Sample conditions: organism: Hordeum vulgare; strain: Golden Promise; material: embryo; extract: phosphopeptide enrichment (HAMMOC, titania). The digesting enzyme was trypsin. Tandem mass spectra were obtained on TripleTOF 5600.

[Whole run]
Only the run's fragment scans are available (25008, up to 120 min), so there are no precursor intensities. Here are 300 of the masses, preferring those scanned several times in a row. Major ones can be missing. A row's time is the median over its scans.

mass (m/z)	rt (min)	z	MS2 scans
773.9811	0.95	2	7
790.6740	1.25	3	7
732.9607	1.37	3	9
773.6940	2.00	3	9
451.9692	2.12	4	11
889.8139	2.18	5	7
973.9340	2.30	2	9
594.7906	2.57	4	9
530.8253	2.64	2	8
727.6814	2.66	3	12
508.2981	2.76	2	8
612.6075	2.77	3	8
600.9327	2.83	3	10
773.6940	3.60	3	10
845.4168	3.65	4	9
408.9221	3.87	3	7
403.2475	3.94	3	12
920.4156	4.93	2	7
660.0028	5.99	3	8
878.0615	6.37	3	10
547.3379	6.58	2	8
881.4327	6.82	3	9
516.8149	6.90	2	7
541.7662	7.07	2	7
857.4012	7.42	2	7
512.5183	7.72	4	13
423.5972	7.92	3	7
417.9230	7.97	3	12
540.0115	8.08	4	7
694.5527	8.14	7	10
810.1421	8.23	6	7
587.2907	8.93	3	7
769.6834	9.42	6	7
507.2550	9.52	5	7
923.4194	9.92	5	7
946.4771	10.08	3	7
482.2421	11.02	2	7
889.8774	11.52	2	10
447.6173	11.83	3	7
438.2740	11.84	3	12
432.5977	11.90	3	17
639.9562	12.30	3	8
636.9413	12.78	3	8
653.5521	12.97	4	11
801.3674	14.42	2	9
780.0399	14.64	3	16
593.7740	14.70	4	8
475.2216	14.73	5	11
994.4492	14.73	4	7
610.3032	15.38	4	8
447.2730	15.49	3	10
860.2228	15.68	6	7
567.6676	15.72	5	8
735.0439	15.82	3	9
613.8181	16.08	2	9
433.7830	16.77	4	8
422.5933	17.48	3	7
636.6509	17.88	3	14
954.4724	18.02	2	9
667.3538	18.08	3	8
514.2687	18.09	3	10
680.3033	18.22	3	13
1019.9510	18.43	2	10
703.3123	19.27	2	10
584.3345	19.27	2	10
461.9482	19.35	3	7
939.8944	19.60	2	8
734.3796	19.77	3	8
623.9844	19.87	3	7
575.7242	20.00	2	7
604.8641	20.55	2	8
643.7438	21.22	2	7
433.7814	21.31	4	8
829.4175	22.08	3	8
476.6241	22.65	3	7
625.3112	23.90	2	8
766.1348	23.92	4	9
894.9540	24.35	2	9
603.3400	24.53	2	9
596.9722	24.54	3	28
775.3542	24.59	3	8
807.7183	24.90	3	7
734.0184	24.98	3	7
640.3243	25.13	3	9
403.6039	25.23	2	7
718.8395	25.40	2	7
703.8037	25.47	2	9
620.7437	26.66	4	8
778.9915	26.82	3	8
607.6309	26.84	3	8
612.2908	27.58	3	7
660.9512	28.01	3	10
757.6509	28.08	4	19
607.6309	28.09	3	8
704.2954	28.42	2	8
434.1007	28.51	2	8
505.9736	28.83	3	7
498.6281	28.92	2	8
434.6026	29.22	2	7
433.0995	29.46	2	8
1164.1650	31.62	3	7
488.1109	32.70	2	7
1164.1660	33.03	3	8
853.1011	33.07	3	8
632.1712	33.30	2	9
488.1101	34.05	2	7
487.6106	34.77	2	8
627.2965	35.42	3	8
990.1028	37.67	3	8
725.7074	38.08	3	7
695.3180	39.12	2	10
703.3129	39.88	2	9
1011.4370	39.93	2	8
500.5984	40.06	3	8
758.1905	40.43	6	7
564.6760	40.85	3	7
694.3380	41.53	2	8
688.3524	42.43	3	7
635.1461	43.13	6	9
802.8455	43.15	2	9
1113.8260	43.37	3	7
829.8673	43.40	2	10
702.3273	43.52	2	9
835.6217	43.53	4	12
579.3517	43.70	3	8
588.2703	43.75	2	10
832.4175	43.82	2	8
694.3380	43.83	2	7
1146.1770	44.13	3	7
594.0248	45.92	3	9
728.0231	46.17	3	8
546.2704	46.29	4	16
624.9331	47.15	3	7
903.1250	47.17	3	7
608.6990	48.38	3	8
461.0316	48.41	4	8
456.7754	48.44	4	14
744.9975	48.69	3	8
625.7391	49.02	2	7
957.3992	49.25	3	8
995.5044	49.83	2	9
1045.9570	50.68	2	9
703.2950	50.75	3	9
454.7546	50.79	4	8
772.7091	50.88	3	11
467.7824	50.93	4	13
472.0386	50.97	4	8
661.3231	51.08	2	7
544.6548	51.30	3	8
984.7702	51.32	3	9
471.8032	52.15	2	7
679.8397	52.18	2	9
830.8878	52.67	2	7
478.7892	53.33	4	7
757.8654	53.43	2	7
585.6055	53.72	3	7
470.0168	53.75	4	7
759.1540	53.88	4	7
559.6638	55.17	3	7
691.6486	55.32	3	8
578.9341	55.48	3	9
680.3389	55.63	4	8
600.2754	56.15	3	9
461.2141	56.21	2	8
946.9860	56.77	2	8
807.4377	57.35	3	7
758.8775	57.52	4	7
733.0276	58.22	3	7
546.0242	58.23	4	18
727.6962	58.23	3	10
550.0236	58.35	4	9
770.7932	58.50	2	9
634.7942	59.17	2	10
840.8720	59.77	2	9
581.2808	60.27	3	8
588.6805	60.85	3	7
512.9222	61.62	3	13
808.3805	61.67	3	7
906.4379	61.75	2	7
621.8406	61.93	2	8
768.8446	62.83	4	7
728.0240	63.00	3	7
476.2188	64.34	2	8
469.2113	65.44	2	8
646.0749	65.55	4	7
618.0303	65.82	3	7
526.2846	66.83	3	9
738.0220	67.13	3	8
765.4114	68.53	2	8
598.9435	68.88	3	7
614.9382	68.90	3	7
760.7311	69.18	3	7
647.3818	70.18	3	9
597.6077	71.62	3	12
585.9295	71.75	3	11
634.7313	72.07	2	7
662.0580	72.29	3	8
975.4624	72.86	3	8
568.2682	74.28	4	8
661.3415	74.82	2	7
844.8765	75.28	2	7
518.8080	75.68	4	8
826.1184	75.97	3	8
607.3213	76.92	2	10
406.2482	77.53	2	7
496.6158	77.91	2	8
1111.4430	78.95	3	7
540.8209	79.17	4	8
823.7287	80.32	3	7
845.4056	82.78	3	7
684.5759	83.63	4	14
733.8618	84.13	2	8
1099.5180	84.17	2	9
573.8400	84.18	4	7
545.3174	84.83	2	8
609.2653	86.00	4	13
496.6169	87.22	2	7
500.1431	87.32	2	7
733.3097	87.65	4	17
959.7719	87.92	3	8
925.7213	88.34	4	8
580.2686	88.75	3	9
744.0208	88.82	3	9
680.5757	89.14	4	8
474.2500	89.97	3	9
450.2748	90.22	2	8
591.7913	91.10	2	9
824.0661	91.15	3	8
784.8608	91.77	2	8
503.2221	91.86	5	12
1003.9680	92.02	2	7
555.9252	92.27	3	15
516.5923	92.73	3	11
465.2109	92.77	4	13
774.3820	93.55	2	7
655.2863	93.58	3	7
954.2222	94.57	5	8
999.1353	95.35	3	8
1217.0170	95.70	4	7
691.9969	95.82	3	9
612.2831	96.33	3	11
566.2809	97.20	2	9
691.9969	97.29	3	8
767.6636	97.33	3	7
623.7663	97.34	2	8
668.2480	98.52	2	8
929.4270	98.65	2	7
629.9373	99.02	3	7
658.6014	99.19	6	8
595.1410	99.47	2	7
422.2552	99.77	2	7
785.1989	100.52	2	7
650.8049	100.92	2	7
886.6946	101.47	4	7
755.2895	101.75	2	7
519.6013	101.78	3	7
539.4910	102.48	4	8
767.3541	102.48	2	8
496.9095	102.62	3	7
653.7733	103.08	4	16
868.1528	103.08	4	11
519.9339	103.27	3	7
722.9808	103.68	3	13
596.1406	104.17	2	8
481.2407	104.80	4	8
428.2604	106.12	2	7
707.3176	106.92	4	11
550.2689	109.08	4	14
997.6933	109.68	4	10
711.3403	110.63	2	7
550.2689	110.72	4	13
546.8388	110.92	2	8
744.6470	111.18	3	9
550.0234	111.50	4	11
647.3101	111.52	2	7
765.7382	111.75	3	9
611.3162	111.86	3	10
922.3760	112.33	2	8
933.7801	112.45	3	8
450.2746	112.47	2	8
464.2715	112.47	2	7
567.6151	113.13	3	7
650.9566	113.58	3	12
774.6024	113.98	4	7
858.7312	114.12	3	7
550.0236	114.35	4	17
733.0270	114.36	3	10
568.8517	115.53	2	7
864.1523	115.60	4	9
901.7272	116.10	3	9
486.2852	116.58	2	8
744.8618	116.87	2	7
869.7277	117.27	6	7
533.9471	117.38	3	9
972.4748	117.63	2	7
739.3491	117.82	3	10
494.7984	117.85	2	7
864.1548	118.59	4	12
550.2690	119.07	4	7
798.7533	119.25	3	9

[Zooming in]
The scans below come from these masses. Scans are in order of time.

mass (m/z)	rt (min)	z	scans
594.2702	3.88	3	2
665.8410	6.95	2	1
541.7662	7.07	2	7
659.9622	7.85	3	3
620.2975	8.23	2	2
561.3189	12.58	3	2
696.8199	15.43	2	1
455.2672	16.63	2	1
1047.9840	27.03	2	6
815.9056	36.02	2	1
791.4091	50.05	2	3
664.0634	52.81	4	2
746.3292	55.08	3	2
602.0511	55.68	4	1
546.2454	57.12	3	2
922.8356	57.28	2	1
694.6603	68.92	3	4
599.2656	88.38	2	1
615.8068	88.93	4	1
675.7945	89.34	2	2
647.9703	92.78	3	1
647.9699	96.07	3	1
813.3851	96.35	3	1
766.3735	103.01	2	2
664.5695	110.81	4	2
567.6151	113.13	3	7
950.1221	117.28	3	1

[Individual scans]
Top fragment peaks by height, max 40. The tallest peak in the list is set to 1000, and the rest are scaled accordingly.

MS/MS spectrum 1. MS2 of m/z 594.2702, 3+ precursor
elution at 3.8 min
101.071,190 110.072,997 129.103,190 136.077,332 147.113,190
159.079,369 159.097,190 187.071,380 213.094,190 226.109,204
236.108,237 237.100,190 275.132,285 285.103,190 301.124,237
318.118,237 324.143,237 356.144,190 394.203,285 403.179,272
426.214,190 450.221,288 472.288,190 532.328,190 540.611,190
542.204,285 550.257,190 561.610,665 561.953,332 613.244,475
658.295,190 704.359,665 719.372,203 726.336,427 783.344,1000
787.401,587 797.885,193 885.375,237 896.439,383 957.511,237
Fragment ions: 101.071 [Q immonium], 110.072 [H immonium], 129.103 [y1-H2O], 147.113 [y1], 159.079 [a2], 187.071 [b2], 285.103 [int. M[Oxidation]H], 394.203 [y8-H3PO4(2+)], 542.204 [b5], 561.610 [precursor-H3PO4(3+)], 613.244 [b6], 704.359 [y7], 726.336 [b7], 783.344 [b8], 787.401 [y8-H3PO4], 885.375 [y8], 896.439 [b9], 957.511 [y10-H3PO4]
Assignment: DAAM[Oxidation]HALGLT[Phospho]GDQTVGK
Est. probability: 0.85
Also possible: DAAM[Oxidation]HALGLTGDQT[Phospho]VGK (0.10)
Localization is not certain.

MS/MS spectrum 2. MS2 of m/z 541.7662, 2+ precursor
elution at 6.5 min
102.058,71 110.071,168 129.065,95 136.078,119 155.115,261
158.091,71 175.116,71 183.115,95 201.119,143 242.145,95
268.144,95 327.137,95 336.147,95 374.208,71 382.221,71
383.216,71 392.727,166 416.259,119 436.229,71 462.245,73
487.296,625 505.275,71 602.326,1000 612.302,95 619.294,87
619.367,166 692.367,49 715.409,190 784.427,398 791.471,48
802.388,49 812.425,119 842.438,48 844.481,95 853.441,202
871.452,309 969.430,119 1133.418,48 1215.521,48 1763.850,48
Fragment ions: 158.091 [y1-NH3], 175.116 [y1], 183.115 [b2-H2O], 201.119 [b2], 416.259 [y3], 436.229 [y8-H3PO4(2+)], 487.296 [y4], 602.326 [y5], 715.409 [y6], 784.427 [y7-H3PO4], 871.452 [y8-H3PO4], 969.430 [y8]
Assignment: LSS[Phospho]IDAQLR
Est. probability: 0.98

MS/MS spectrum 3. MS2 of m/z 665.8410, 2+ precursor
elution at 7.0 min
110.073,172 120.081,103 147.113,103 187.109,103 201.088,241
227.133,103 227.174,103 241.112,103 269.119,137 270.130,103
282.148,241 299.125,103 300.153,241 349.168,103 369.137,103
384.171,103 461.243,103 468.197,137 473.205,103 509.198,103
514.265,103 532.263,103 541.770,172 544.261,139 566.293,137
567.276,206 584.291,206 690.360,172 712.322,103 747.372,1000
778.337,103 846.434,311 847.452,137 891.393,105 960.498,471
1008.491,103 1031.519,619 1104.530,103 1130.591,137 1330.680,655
Fragment ions: 147.113 [y1], 187.109 [y2-NH3], 201.088 [b2], 282.148 [b3-H2O], 300.153 [b3], 461.243 [y4], 468.197 [b5-NH3], 566.293 [b6-H2O], 567.276 [b6-NH3], 584.291 [b6], 690.360 [y7], 747.372 [y8], 846.434 [y9], 960.498 [y10], 1031.519 [y11], 1130.591 [y12]
Assignment: EAVANVGASAWAGK
Est. probability: 0.99

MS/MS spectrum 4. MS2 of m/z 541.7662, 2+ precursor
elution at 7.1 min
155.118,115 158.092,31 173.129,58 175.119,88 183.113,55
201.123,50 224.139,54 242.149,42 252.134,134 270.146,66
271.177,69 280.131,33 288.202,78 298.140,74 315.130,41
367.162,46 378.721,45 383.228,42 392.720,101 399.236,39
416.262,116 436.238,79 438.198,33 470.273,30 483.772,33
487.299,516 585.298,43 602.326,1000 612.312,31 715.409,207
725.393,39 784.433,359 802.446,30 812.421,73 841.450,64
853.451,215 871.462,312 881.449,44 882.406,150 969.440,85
Same precursor as scan 2. Shared peaks include that scan's b2, y1, y3, y4, y5, y6 and y8.
Fragment ions: 158.092 [y1-NH3], 173.129 [a2], 175.119 [y1], 183.113 [b2-H2O], 201.123 [b2], 242.149 [int. QL], 270.146 [b3-H3PO4], 271.177 [y2-NH3], 288.202 [y2], 315.130 [int. DAQ], 383.228 [b4-H3PO4], 392.720 [y7-H3PO4(2+)], 399.236 [y3-NH3], 416.262 [y3], 436.238 [y8-H3PO4(2+)], 470.273 [y4-NH3], 487.299 [y4], 585.298 [y5-NH3], 602.326 [y5], 715.409 [y6], 784.433 [y7-H3PO4], 871.462 [y8-H3PO4], 882.406 [y7], 969.440 [y8]
Assignment: LSS[Phospho]IDAQLR
Est. probability: 0.99

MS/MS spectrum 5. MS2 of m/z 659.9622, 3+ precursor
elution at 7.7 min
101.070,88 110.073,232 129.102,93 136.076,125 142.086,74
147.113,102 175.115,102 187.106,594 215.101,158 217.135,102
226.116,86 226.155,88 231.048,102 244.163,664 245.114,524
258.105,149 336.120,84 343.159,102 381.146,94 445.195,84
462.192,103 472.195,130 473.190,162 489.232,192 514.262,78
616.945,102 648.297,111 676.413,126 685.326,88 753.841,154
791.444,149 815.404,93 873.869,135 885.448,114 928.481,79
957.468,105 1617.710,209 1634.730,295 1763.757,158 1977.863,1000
Fragment ions: 101.070 [Q immonium], 110.073 [H immonium], 129.102 [y1-H2O], 136.076 [Y immonium], 147.113 [y1], 187.106 [a2], 215.101 [b2], 226.155 [y2-H2O], 244.163 [y2], 258.105 [int. QE], 343.159 [b3], 472.195 [b4], 676.413 [y6], 753.841 [y11(2+)], 791.444 [y7], 873.869 [y13-NH3(2+)], 928.481 [y8], 1617.710 [y12-H2O], 1763.757 [y13], 1977.863 [precursor]
Assignment: DVQEAC[Glutathione]VHDGYVLPK
Est. probability: 0.85
Also possible: none of these (0.15)

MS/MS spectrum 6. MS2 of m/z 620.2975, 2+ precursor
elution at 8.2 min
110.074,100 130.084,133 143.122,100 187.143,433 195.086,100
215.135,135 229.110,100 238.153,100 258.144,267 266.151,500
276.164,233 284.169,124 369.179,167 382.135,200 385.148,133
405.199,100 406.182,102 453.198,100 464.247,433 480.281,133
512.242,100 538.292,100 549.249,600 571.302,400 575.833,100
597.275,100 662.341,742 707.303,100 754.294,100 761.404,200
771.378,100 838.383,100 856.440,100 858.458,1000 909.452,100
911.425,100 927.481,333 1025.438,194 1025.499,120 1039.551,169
Fragment ions: 130.084 [y1-NH3], 187.143 [a2], 215.135 [b2], 258.144 [y2-H2O], 382.135 [b3], 405.199 [y3], 464.247 [y9-H3PO4(2+)], 480.281 [b5-H3PO4], 549.249 [y5], 571.302 [precursor-H3PO4(2+)], 662.341 [y6], 761.404 [y7], 858.458 [y8], 927.481 [y9-H3PO4], 1025.438 [y9]
Assignment: TLS[Phospho]PVLGSEEK
Est. probability: 0.99

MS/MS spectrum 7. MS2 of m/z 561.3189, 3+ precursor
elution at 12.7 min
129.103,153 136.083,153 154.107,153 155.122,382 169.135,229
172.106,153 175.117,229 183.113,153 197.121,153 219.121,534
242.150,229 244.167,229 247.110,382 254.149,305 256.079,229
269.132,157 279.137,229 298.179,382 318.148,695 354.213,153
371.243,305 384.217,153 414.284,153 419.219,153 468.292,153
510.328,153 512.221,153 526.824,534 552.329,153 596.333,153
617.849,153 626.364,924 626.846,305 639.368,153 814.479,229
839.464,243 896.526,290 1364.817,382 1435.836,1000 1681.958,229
Fragment ions: 175.117 [y1], 183.113 [b2-CH4SO], 242.150 [int. LQ], 247.110 [b2], 254.149 [b3-CH4SO], 318.148 [b3], 354.213 [y3-NH3], 371.243 [y3], 526.824 [y9(2+)], 617.849 [y11-NH3(2+)], 626.364 [y11(2+)], 639.368 [y5-NH3], 839.464 [y7-NH3], 1364.817 [y12], 1435.836 [y13]
Assignment: M[Oxidation]VALQAPVTVERPVR
Est. probability: 0.90

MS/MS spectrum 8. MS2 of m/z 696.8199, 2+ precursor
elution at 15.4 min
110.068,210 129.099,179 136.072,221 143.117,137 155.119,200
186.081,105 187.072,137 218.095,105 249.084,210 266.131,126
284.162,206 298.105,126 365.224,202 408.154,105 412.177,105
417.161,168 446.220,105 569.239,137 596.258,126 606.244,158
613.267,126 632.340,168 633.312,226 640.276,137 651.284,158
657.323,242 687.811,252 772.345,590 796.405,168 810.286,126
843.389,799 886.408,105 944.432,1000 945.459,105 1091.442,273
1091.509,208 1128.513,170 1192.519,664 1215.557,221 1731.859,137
Fragment ions: 187.072 [int. AD], 284.162 [b3-H2O], 365.224 [y3], 417.161 [int. TADE], 640.276 [y11(2+)], 657.323 [y5], 687.811 [precursor-H2O(2+)], 772.345 [y6], 843.389 [y7], 944.432 [y8], 1128.513 [y10-CH4SO], 1192.519 [y10], 1215.557 [y11-CH4SO]
Assignment: ISTM[Oxidation]TADEYFAK
Est. probability: 0.99

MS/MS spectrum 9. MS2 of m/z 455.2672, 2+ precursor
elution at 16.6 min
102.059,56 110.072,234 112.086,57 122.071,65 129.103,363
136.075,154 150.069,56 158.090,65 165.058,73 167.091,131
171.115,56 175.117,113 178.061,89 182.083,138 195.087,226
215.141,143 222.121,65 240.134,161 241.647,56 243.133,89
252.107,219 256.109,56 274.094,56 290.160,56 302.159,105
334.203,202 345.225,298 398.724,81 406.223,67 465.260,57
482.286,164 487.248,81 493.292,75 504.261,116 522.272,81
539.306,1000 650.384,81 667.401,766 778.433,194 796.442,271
Fragment ions: 110.072 [H immonium], 112.086 [R-NH3 immonium], 158.090 [y1-NH3], 175.117 [y1], 215.141 [a2], 243.133 [b2], 334.203 [y5(2+)], 398.724 [y6(2+)], 493.292 [int. KHVQ], 522.272 [y4-NH3], 539.306 [y4], 667.401 [y5], 778.433 [y6-H2O], 796.442 [y6]
Assignment: LEKHVQR
Est. probability: 0.90

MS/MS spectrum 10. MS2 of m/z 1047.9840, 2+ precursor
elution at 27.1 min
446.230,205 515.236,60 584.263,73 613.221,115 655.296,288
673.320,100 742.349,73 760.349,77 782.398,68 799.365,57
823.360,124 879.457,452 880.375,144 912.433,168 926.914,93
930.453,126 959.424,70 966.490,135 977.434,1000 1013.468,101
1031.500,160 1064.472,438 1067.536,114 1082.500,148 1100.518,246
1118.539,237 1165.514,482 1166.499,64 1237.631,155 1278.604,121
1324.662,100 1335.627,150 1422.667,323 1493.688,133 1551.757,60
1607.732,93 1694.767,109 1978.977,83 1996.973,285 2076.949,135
Fragment ions: 446.230 [y4], 515.236 [y5-H3PO4], 584.263 [b6-H2O], 613.221 [y5], 655.296 [b7-H2O], 673.320 [b7], 742.349 [b8-H2O], 760.349 [b8], 782.398 [y8-H3PO4], 799.365 [b9-H2O], 823.360 [y7], 879.457 [y9-H3PO4], 880.375 [y8], 912.433 [b10-H2O], 926.914 [y19(2+)], 930.453 [b10], 959.424 [y9-H2O], 966.490 [y10-H3PO4], 977.434 [y9], 1031.500 [b11], 1064.472 [y10], 1067.536 [y11-H3PO4], 1100.518 [b12-H2O], 1118.539 [b12], 1165.514 [y11], 1237.631 [y13-H3PO4], 1278.604 [y12], 1324.662 [y14-H3PO4], 1335.627 [y13], 1422.667 [y14], 1493.688 [y15], 1551.757 [b17-H3PO4], 1607.732 [y16], 1694.767 [y17]
Assignment: EISASNASGLTSPGPLS[Phospho]PSDK
Est. probability: 0.98

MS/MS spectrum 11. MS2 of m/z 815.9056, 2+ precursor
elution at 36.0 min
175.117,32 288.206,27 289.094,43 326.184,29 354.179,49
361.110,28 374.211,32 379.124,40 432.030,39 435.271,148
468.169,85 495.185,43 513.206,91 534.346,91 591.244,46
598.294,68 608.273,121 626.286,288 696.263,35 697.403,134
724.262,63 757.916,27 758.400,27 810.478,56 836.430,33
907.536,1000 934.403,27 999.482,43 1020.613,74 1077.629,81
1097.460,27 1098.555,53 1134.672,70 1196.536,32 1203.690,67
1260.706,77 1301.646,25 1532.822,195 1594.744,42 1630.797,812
Fragment ions: 175.117 [y1], 288.206 [y2], 435.271 [y3], 513.206 [b8-H3PO4], 534.346 [y4], 626.286 [b9-H3PO4], 697.403 [y5], 724.262 [b9], 810.478 [y6], 836.430 [b11-H3PO4], 907.536 [y7], 934.403 [b11], 999.482 [b12-H3PO4], 1020.613 [y8], 1077.629 [y9], 1097.460 [b12], 1098.555 [b13-H3PO4], 1134.672 [y10], 1196.536 [b13], 1203.690 [y11-H3PO4], 1260.706 [y12-H3PO4], 1301.646 [y11], 1630.797 [precursor]
Assignment: AGGSGS[Phospho]GGLPLYVFLR
Est. probability: 0.98

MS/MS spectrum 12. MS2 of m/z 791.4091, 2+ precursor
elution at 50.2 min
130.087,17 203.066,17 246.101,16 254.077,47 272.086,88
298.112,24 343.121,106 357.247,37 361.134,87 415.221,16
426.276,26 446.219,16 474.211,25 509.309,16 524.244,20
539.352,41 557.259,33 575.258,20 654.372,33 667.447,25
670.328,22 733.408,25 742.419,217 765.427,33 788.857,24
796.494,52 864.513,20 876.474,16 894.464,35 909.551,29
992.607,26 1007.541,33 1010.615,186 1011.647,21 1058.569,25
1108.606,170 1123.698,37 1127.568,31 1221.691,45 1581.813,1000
Fragment ions: 130.087 [y1-NH3], 203.066 [b2], 272.086 [b3-H2O], 343.121 [b4-H2O], 357.247 [y3], 361.134 [b4], 426.276 [y4-H3PO4], 446.219 [a5], 474.211 [b5], 524.244 [y4], 539.352 [y5-H3PO4], 557.259 [b6-H2O], 575.258 [b6], 667.447 [y6-H3PO4], 670.328 [b7-H2O], 742.419 [precursor-H3PO4(2+)], 765.427 [y6], 796.494 [y7-H3PO4], 876.474 [y7-H2O], 894.464 [y7], 1007.541 [y8], 1010.615 [y9-H3PO4], 1058.569 [b10], 1108.606 [y9], 1123.698 [y10-H3PO4], 1127.568 [b11-H3PO4], 1221.691 [y10], 1581.813 [precursor]
Assignment: DSSAITIEKLS[Phospho]PLK
Est. probability: 0.99

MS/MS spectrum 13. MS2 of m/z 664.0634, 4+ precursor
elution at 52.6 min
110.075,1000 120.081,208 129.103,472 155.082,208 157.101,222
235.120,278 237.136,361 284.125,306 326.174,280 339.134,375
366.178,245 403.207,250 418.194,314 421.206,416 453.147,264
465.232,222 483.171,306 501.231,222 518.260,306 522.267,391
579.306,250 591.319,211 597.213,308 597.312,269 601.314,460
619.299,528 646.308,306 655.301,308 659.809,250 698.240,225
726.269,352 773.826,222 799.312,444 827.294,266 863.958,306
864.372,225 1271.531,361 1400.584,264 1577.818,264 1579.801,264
Fragment ions: 120.081 [F immonium], 421.206 [b3], 501.231 [b4-NH3], 518.260 [b4], 619.299 [b5], 659.809 [precursor-NH3(4+)], 827.294 [y5], 1400.584 [y10]
Assignment: KYEPTIGVEVHPLDFTTNC[Glutathione]GK
Est. probability: 0.35
Also possible: none of these (0.65)

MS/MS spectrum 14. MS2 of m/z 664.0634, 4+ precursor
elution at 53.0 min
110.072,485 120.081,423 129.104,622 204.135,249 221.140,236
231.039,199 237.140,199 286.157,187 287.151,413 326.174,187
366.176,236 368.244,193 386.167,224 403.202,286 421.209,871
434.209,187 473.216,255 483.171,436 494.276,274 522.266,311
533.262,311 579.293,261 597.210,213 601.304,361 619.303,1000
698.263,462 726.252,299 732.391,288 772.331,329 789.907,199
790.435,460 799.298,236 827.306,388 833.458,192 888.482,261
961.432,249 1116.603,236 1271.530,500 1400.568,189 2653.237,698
Fragment ions: 110.072 [H immonium], 120.081 [F immonium], 204.135 [y2], 366.176 [int. EVH], 403.202 [b3-H2O], 421.209 [b3], 601.304 [b5-H2O], 619.303 [b5], 726.252 [y4], 732.391 [b6], 789.907 [b14(2+)], 827.306 [y5], 888.482 [b8], 961.432 [y15(2+)], 1116.603 [b10], 1400.568 [y10], 2653.237 [precursor]
Assignment: KYEPTIGVEVHPLDFTTNC[Glutathione]GK
Est. probability: 0.90

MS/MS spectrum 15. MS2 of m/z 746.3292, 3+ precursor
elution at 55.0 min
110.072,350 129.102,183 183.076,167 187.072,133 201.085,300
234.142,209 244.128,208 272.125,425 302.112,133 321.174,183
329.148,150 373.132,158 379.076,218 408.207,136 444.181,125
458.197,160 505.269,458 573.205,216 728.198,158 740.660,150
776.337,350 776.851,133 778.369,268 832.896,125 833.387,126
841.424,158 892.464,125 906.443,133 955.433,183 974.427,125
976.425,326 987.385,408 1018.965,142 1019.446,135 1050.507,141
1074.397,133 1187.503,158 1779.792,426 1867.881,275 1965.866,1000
Fragment ions: 110.072 [H immonium], 129.102 [y1-H2O], 183.076 [b2-H2O], 187.072 [int. GE], 201.085 [b2], 234.142 [y2], 244.128 [a3], 272.125 [b3], 321.174 [y3], 329.148 [b4], 408.207 [y4], 458.197 [b5], 505.269 [y5], 573.205 [b6], 740.660 [precursor-NH3(3+)], 776.337 [y14(2+)], 832.896 [y15(2+)], 841.424 [y16-H3PO4(2+)], 974.427 [y18-H2O(2+)], 976.425 [y10-H3PO4], 987.385 [y9], 1018.965 [y19(2+)], 1074.397 [y10], 1187.503 [y11], 1779.792 [y16], 1867.881 [y18-H3PO4], 1965.866 [y18]
Assignment: [Acetyl]-SAAGEDIVQHLSSNS[Phospho]NPSSSK
Est. probability: 0.80
Also possible: [Acetyl]-SAAGEDIVQHLSS[Phospho]NSNPSSSK (0.15)
Localization is not certain.

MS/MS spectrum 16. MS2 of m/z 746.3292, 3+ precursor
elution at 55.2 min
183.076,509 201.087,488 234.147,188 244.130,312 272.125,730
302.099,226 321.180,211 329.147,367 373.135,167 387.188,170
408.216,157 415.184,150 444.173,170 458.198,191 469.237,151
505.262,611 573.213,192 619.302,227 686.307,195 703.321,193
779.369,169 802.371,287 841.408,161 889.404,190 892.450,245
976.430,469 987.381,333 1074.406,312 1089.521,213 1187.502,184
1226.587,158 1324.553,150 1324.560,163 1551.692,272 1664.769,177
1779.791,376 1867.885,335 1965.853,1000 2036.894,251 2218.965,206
Fragment ions: 183.076 [b2-H2O], 201.087 [b2], 234.147 [y2], 244.130 [a3], 272.125 [b3], 302.099 [int. GED], 321.180 [y3], 329.147 [b4], 373.135 [int. AGED], 408.216 [y4], 415.184 [int. GEDI], 505.262 [y5], 573.213 [b6], 619.302 [y6], 686.307 [b7], 703.321 [y20(3+)], 802.371 [y8-H3PO4], 841.408 [y16-H3PO4(2+)], 889.404 [y9-H3PO4], 976.430 [y10-H3PO4], 987.381 [y9], 1074.406 [y10], 1089.521 [y11-H3PO4], 1187.502 [y11], 1226.587 [y12-H3PO4], 1324.553 [y12], 1551.692 [y14], 1664.769 [y15], 1779.791 [y16], 1867.885 [y18-H3PO4], 1965.853 [y18], 2036.894 [y19]
Assignment: [Acetyl]-SAAGEDIVQHLSSNS[Phospho]NPSSSK
Est. probability: 0.95

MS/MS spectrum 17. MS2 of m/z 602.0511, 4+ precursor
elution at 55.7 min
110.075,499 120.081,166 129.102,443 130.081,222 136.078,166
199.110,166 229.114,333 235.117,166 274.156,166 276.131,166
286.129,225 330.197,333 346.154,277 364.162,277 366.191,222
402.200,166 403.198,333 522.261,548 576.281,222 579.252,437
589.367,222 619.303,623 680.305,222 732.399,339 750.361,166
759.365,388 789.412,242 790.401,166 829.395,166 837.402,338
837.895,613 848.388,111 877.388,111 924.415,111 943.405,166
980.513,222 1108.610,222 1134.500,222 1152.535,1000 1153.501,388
Compared with scan 14, the neutral mass is about 248.05 Da lighter. Shared peaks include scan 14's b5 and b6. Moved by the same mass, divided by the ion's charge: that scan's y5 to 579.252, y10 to 1152.535, y15(2+) to 837.402.
Fragment ions: 120.081 [F immonium], 129.102 [y1-H2O], 136.078 [Y immonium], 199.110 [int. PT], 235.117 [int. HP], 274.156 [b2-H2O], 346.154 [y3-H2O], 364.162 [y3], 403.198 [b3-H2O], 579.252 [y5], 619.303 [b5], 680.305 [y6], 732.399 [b6], 750.361 [y13-H2O(2+)], 759.365 [y13(2+)], 789.412 [b7], 837.402 [y15(2+)], 1152.535 [y10]
Assignment: KYEPTIGVEVHPLDFTTNC[Carbamidomethyl]GK
Est. probability: 0.90

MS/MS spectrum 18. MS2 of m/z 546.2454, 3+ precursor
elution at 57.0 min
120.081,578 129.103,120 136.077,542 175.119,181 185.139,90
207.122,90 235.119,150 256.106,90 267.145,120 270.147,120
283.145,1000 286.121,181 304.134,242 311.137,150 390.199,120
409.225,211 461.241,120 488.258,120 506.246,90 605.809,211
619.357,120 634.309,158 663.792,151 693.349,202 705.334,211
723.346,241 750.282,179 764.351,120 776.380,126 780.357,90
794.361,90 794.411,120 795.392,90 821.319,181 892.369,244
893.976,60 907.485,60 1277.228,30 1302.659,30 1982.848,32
Fragment ions: 120.081 [F immonium], 136.077 [Y immonium], 175.119 [y1], 207.122 [int. PH-CO], 235.119 [int. PH], 283.145 [a2], 311.137 [b2], 409.225 [y3], 663.792 [y12(2+)], 723.346 [y7-H3PO4], 750.282 [y6], 821.319 [y7], 892.369 [y8], 907.485 [y9-H3PO4]
Assignment: YFFSSLAASSS[Phospho]PHR
Est. probability: 0.80
Also possible: YFFSSLAASS[Phospho]SPHR (0.15)
Localization is not certain.

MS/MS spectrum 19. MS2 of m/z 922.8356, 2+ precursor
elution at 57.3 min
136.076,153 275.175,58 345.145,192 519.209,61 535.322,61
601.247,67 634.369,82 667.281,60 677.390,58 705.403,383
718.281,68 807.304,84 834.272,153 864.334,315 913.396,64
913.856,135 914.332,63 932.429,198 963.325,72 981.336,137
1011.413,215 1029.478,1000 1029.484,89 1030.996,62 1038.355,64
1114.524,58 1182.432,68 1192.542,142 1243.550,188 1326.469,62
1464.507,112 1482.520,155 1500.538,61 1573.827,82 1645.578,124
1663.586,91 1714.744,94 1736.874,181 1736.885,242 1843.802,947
Fragment ions: 136.076 [Y immonium], 345.145 [y2], 519.209 [y4], 807.304 [y8], 834.272 [b8], 864.334 [y9], 914.332 [precursor-NH3(2+)], 963.325 [b9-H2O], 981.336 [b9], 1011.413 [y10], 1038.355 [b10], 1182.432 [b12], 1326.469 [b14], 1482.520 [b16-H2O], 1500.538 [b16], 1645.578 [b17-H2O], 1663.586 [b17]
Assignment: NTGSSSGY[Phospho]FGGSGSSSYY
Est. probability: 0.85
Also possible: none of these (0.15)

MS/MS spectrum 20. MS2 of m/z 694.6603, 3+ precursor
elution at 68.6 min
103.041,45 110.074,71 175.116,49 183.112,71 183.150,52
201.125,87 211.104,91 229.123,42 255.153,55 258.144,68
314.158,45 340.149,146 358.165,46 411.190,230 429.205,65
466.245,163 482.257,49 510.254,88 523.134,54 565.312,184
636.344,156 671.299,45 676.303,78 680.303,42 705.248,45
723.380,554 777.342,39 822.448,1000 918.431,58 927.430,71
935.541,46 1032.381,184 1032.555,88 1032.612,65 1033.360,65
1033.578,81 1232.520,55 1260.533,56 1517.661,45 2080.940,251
Fragment ions: 175.116 [y1], 201.125 [a2], 211.104 [b2-H2O], 258.144 [int. VSA], 340.149 [b3-H2O], 358.165 [b3], 411.190 [b4-H2O], 429.205 [b4], 466.245 [y3], 510.254 [b5-H2O], 565.312 [y4], 636.344 [y5], 723.380 [y6], 822.448 [y7], 918.431 [y14-H2O(2+)], 927.430 [y14(2+)], 935.541 [y8], 1032.381 [b7-H2O], 1033.360 [b7-NH3], 1260.533 [b9], 1517.661 [b12]
Assignment: EVEAVC[Glutathione]NPIVSAVYQR
Est. probability: 0.85
Also possible: none of these (0.15)

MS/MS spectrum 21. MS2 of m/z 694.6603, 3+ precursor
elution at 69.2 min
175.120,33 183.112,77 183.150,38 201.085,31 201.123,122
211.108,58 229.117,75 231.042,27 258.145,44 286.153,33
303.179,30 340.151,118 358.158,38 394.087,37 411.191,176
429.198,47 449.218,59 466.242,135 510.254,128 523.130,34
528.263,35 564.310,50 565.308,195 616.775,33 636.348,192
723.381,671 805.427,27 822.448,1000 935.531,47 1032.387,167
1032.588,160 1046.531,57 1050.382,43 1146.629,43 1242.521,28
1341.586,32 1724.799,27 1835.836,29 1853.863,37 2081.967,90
Same precursor as scan 20. Shared peaks include scan 20's b4, y1, y3, y4, y5, y6, y7 and y8.
Fragment ions: 175.120 [y1], 201.085 [int. EA], 201.123 [a2], 211.108 [b2-H2O], 229.117 [b2], 258.145 [int. VSA], 286.153 [y2-NH3], 303.179 [y2], 340.151 [b3-H2O], 358.158 [b3], 411.191 [b4-H2O], 429.198 [b4], 449.218 [y3-NH3], 466.242 [y3], 510.254 [b5-H2O], 523.130 [int. C[Glutathione]N], 528.263 [b5], 565.308 [y4], 636.348 [y5], 723.381 [y6], 805.427 [y7-NH3], 822.448 [y7], 935.531 [y8], 1032.387 [b7-H2O], 1032.588 [y9], 1050.382 [b7], 1146.629 [y10], 1242.521 [b9-H2O], 1341.586 [b10-H2O], 1724.799 [y13], 1835.836 [y14-H2O], 1853.863 [y14], 2081.967 [precursor]
Assignment: EVEAVC[Glutathione]NPIVSAVYQR
Est. probability: 0.90

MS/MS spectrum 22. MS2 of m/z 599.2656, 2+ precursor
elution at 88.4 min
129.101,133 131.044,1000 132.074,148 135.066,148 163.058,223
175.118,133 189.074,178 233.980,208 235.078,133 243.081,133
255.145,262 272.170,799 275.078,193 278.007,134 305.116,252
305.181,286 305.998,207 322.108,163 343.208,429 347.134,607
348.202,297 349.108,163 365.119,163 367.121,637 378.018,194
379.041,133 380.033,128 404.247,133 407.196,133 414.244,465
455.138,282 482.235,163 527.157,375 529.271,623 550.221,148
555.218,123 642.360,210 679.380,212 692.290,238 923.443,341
Fragment ions: 129.101 [y1-H2O], 275.078 [b2], 305.181 [y3], 404.247 [y4], 679.380 [y6], 923.443 [y8]
Assignment: NC[Carbamidomethyl]DEFQVTGK
Est. probability: 0.90

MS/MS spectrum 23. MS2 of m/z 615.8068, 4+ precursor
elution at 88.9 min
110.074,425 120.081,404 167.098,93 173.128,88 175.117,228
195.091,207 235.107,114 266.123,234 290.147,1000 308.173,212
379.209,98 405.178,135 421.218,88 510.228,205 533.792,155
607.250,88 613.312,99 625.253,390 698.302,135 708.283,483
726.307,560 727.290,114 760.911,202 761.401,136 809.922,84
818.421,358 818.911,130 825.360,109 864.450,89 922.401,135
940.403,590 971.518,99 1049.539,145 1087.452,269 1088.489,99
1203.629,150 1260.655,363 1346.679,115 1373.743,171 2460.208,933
Fragment ions: 110.074 [H immonium], 120.081 [F immonium], 175.117 [y1], 195.091 [b2], 266.123 [int. GHA], 290.147 [y2], 308.173 [b3], 379.209 [int. IGHA], 405.178 [y3], 510.228 [b5], 533.792 [y9(2+)], 607.250 [b6-H2O], 625.253 [b6], 708.283 [b7-H2O], 726.307 [b7], 760.911 [y13(2+)], 809.922 [y14-NH3(2+)], 818.421 [y14(2+)], 825.360 [b8], 864.450 [y7-H2O], 922.401 [b9-H2O], 940.403 [b9], 1049.539 [y9-NH3], 1087.452 [b10], 1203.629 [y10], 1260.655 [y11], 1373.743 [y12], 2460.208 [precursor]
Assignment: HGLSDDTVDFIGHALALHRDDR
Est. probability: 0.99

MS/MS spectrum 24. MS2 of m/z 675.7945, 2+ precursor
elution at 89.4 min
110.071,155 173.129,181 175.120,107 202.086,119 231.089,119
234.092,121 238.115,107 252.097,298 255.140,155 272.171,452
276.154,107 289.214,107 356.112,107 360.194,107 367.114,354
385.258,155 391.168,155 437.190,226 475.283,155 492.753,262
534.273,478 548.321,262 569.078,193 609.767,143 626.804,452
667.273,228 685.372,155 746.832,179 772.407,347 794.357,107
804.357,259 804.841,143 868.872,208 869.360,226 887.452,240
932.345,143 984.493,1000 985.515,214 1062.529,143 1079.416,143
Fragment ions: 110.071 [H immonium], 175.120 [y1], 272.171 [y2], 385.258 [y3], 492.753 [y8(2+)], 534.273 [y9-H3PO4(2+)], 548.321 [y4], 609.767 [y10-H2O(2+)], 626.804 [precursor-H3PO4(2+)], 667.273 [precursor-NH3(2+)], 685.372 [y5], 772.407 [y6], 887.452 [y7], 984.493 [y8], 1079.416 [b9]
Assignment: NAT[Phospho]PDSHYIPR
Est. probability: 0.99

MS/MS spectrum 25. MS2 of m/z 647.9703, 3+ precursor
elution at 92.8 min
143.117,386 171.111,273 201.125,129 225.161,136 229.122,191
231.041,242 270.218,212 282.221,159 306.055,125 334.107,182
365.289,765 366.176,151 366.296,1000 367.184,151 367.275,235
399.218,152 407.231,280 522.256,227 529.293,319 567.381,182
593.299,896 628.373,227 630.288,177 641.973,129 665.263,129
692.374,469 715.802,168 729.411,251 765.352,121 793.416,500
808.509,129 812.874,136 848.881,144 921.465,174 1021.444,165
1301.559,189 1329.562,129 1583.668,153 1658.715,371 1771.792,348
Fragment ions: 143.117 [a2], 171.111 [b2], 201.125 [int. TV], 334.107 [int. ADM[Oxidation]], 399.218 [b4], 407.231 [y3], 522.256 [y4], 593.299 [y5], 641.973 [precursor-H2O(3+)], 692.374 [y6], 715.802 [y10(2+)], 729.411 [y7-CH4SO], 793.416 [y7], 921.465 [y8], 1021.444 [b7], 1329.562 [y9], 1658.715 [y12], 1771.792 [y13]
Assignment: GLLDLTC[Glutathione]QTVADM[Oxidation]IK
Est. probability: 0.90

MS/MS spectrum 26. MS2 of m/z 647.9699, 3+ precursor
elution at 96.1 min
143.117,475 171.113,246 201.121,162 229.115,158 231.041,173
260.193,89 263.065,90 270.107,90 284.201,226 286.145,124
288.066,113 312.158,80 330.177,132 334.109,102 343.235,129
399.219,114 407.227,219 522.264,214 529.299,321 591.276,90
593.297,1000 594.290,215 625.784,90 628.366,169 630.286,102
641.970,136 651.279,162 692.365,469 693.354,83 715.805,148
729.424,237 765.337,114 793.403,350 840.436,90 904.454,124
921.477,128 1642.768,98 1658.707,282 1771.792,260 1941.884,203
The same precursor as scan 25, but 3 min later. The peaks in common include that scan's y4, y5, y6, y7, y8, y10(2+), y12 and y13.
Fragment ions: 143.117 [a2], 171.113 [b2], 201.121 [int. TV], 260.193 [y2], 284.201 [b3], 334.109 [int. ADM[Oxidation]], 343.235 [y3-CH4SO], 399.219 [b4], 407.227 [y3], 522.264 [y4], 529.299 [y5-CH4SO], 593.297 [y5], 628.366 [y6-CH4SO], 641.970 [precursor-H2O(3+)], 692.365 [y6], 715.805 [y10(2+)], 793.403 [y7], 904.454 [y8-NH3], 921.477 [y8], 1658.707 [y12], 1771.792 [y13]
Assignment: GLLDLTC[Glutathione]QTVADM[Oxidation]IK
Est. probability: 0.90

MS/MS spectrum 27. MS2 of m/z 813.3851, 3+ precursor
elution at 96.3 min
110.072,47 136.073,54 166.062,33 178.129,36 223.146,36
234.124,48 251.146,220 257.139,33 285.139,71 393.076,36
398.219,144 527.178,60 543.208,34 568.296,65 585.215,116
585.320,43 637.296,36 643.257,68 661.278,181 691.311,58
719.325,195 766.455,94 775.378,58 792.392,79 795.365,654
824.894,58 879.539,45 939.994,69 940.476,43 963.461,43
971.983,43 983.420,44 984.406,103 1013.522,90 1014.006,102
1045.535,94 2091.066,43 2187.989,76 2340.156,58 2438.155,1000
Fragment ions: none
Assignment: no peptide assigned

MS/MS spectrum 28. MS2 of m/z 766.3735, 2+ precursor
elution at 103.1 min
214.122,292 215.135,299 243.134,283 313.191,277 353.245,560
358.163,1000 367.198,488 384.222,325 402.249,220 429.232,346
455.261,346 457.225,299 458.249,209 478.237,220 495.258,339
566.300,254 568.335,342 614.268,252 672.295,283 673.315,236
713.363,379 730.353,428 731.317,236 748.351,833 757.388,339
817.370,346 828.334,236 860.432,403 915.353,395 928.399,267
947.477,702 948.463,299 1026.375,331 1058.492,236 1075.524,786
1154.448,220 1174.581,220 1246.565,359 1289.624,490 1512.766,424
Fragment ions: 243.134 [b2], 358.163 [b3], 367.198 [y3], 457.225 [b4], 478.237 [y4-NH3], 495.258 [y4], 566.300 [y5], 713.363 [y6], 860.432 [y7], 1058.492 [y9-NH3], 1075.524 [y9], 1174.581 [y10], 1289.624 [y11]
Assignment: LEDVQSFFAQYGK
Est. probability: 0.99

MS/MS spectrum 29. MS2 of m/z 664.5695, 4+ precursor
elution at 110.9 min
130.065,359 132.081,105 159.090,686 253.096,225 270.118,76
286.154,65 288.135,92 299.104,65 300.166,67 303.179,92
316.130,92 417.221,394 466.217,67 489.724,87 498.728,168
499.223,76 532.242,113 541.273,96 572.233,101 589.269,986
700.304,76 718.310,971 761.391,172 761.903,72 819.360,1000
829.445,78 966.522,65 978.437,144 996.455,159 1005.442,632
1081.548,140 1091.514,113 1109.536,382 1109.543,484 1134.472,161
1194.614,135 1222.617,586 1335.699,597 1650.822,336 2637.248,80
Fragment ions: 159.090 [W immonium], 253.096 [b2], 286.154 [y2-NH3], 288.135 [int. WT], 303.179 [y2], 316.130 [int. WE], 417.221 [y3], 489.724 [b10-H2O(2+)], 498.728 [b10(2+)], 532.242 [y4], 572.233 [y5-NH3], 589.269 [y5], 700.304 [y6-H2O], 718.310 [y6], 761.391 [b14(2+)], 819.360 [y7], 978.437 [b10-H2O], 996.455 [b10], 1005.442 [y8], 1091.514 [b11-H2O], 1109.536 [b11], 1134.472 [y9], 1194.614 [a12], 1222.617 [b12], 1335.699 [b13], 1650.822 [b15]
Assignment: DHGGVRDGTTLILWEWTEGDNQR
Est. probability: 0.99

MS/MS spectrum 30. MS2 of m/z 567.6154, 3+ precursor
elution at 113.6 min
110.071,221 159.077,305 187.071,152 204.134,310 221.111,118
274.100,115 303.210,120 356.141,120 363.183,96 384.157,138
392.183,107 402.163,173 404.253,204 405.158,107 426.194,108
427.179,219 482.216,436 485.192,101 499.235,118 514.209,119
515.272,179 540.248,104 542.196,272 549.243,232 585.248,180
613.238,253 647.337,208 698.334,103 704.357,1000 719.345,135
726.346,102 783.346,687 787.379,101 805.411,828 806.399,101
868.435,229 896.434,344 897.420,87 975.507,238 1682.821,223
Compared with scan 1, the neutral mass is about 79.96 Da lighter. Recurring here: scan 1's b2, b5, b6, b8, b9 and y7. Shifted by that mass: scan 1's y8 to 805.411.
Fragment ions: 110.071 [H immonium], 159.077 [a2], 187.071 [b2], 204.134 [y2], 356.141 [int. AM[Oxidation]H], 392.183 [b8(2+)], 402.163 [int. TGDQ], 404.253 [y4], 427.179 [int. AAM[Oxidation]H], 499.235 [b10(2+)], 514.209 [a5], 515.272 [y5-NH3], 542.196 [b5], 549.243 [b6-CH4SO], 585.248 [a6], 613.238 [b6], 647.337 [y6], 704.357 [y7], 719.345 [b8-CH4SO], 783.346 [b8], 787.379 [y8-H2O], 805.411 [y8], 868.435 [a9], 896.434 [b9], 975.507 [y10]
Assignment: DAAM[Oxidation]HALGLTGDQTVGK
Est. probability: 0.99

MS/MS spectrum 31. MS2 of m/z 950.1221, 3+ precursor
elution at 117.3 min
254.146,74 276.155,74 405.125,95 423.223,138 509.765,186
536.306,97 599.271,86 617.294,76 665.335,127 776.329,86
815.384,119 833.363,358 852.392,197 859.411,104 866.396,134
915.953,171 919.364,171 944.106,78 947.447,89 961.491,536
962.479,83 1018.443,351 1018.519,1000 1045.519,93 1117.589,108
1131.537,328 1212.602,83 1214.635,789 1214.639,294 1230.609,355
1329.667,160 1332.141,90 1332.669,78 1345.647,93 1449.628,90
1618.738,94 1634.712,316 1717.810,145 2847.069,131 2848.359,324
Fragment ions: 276.155 [y2], 405.125 [int. DSSD], 423.223 [y3], 509.765 [y9(2+)], 536.306 [y4], 665.335 [y12(2+)], 859.411 [y16(2+)], 915.953 [y17(2+)], 919.364 [b9], 944.106 [precursor-H2O(3+)], 961.491 [y8], 1018.443 [b10], 1018.519 [y9], 1117.589 [y10], 1131.537 [b11], 1212.602 [b12-H2O], 1214.639 [y11], 1230.609 [b12], 1329.667 [y12], 1332.141 [y25(2+)], 1345.647 [b13], 1618.738 [y15], 1634.712 [b16], 1717.810 [y16], 2848.359 [precursor]
Assignment: NAPEGTYDAVIVDSSDPVGPAQELFEK
Est. probability: 0.99

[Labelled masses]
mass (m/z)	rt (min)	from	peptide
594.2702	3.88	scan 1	DAAM[Oxidation]HALGLT[Phospho]GDQTVGK (site uncertain)
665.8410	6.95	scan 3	EAVANVGASAWAGK
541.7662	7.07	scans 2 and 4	LSS[Phospho]IDAQLR
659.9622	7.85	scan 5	DVQEAC[Glutathione]VHDGYVLPK
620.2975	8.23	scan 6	TLS[Phospho]PVLGSEEK
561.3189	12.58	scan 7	M[Oxidation]VALQAPVTVERPVR
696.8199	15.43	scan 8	ISTM[Oxidation]TADEYFAK
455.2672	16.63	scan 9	LEKHVQR
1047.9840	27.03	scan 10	EISASNASGLTSPGPLS[Phospho]PSDK
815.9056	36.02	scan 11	AGGSGS[Phospho]GGLPLYVFLR
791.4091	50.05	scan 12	DSSAITIEKLS[Phospho]PLK
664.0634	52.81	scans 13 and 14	KYEPTIGVEVHPLDFTTNC[Glutathione]GK
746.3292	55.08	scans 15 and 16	[Acetyl]-SAAGEDIVQHLSSNS[Phospho]NPSSSK
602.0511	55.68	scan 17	KYEPTIGVEVHPLDFTTNC[Carbamidomethyl]GK
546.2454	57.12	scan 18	YFFSSLAASSS[Phospho]PHR (site uncertain)
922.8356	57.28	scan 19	NTGSSSGY[Phospho]FGGSGSSSYY
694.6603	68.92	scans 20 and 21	EVEAVC[Glutathione]NPIVSAVYQR
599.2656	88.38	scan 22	NC[Carbamidomethyl]DEFQVTGK
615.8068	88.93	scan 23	HGLSDDTVDFIGHALALHRDDR
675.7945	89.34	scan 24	NAT[Phospho]PDSHYIPR
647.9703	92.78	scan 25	GLLDLTC[Glutathione]QTVADM[Oxidation]IK
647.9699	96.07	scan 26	GLLDLTC[Glutathione]QTVADM[Oxidation]IK
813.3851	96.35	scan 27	unknown
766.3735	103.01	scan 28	LEDVQSFFAQYGK
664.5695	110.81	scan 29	DHGGVRDGTTLILWEWTEGDNQR
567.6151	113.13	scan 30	DAAM[Oxidation]HALGLTGDQTVGK
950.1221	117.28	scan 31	NAPEGTYDAVIVDSSDPVGPAQELFEK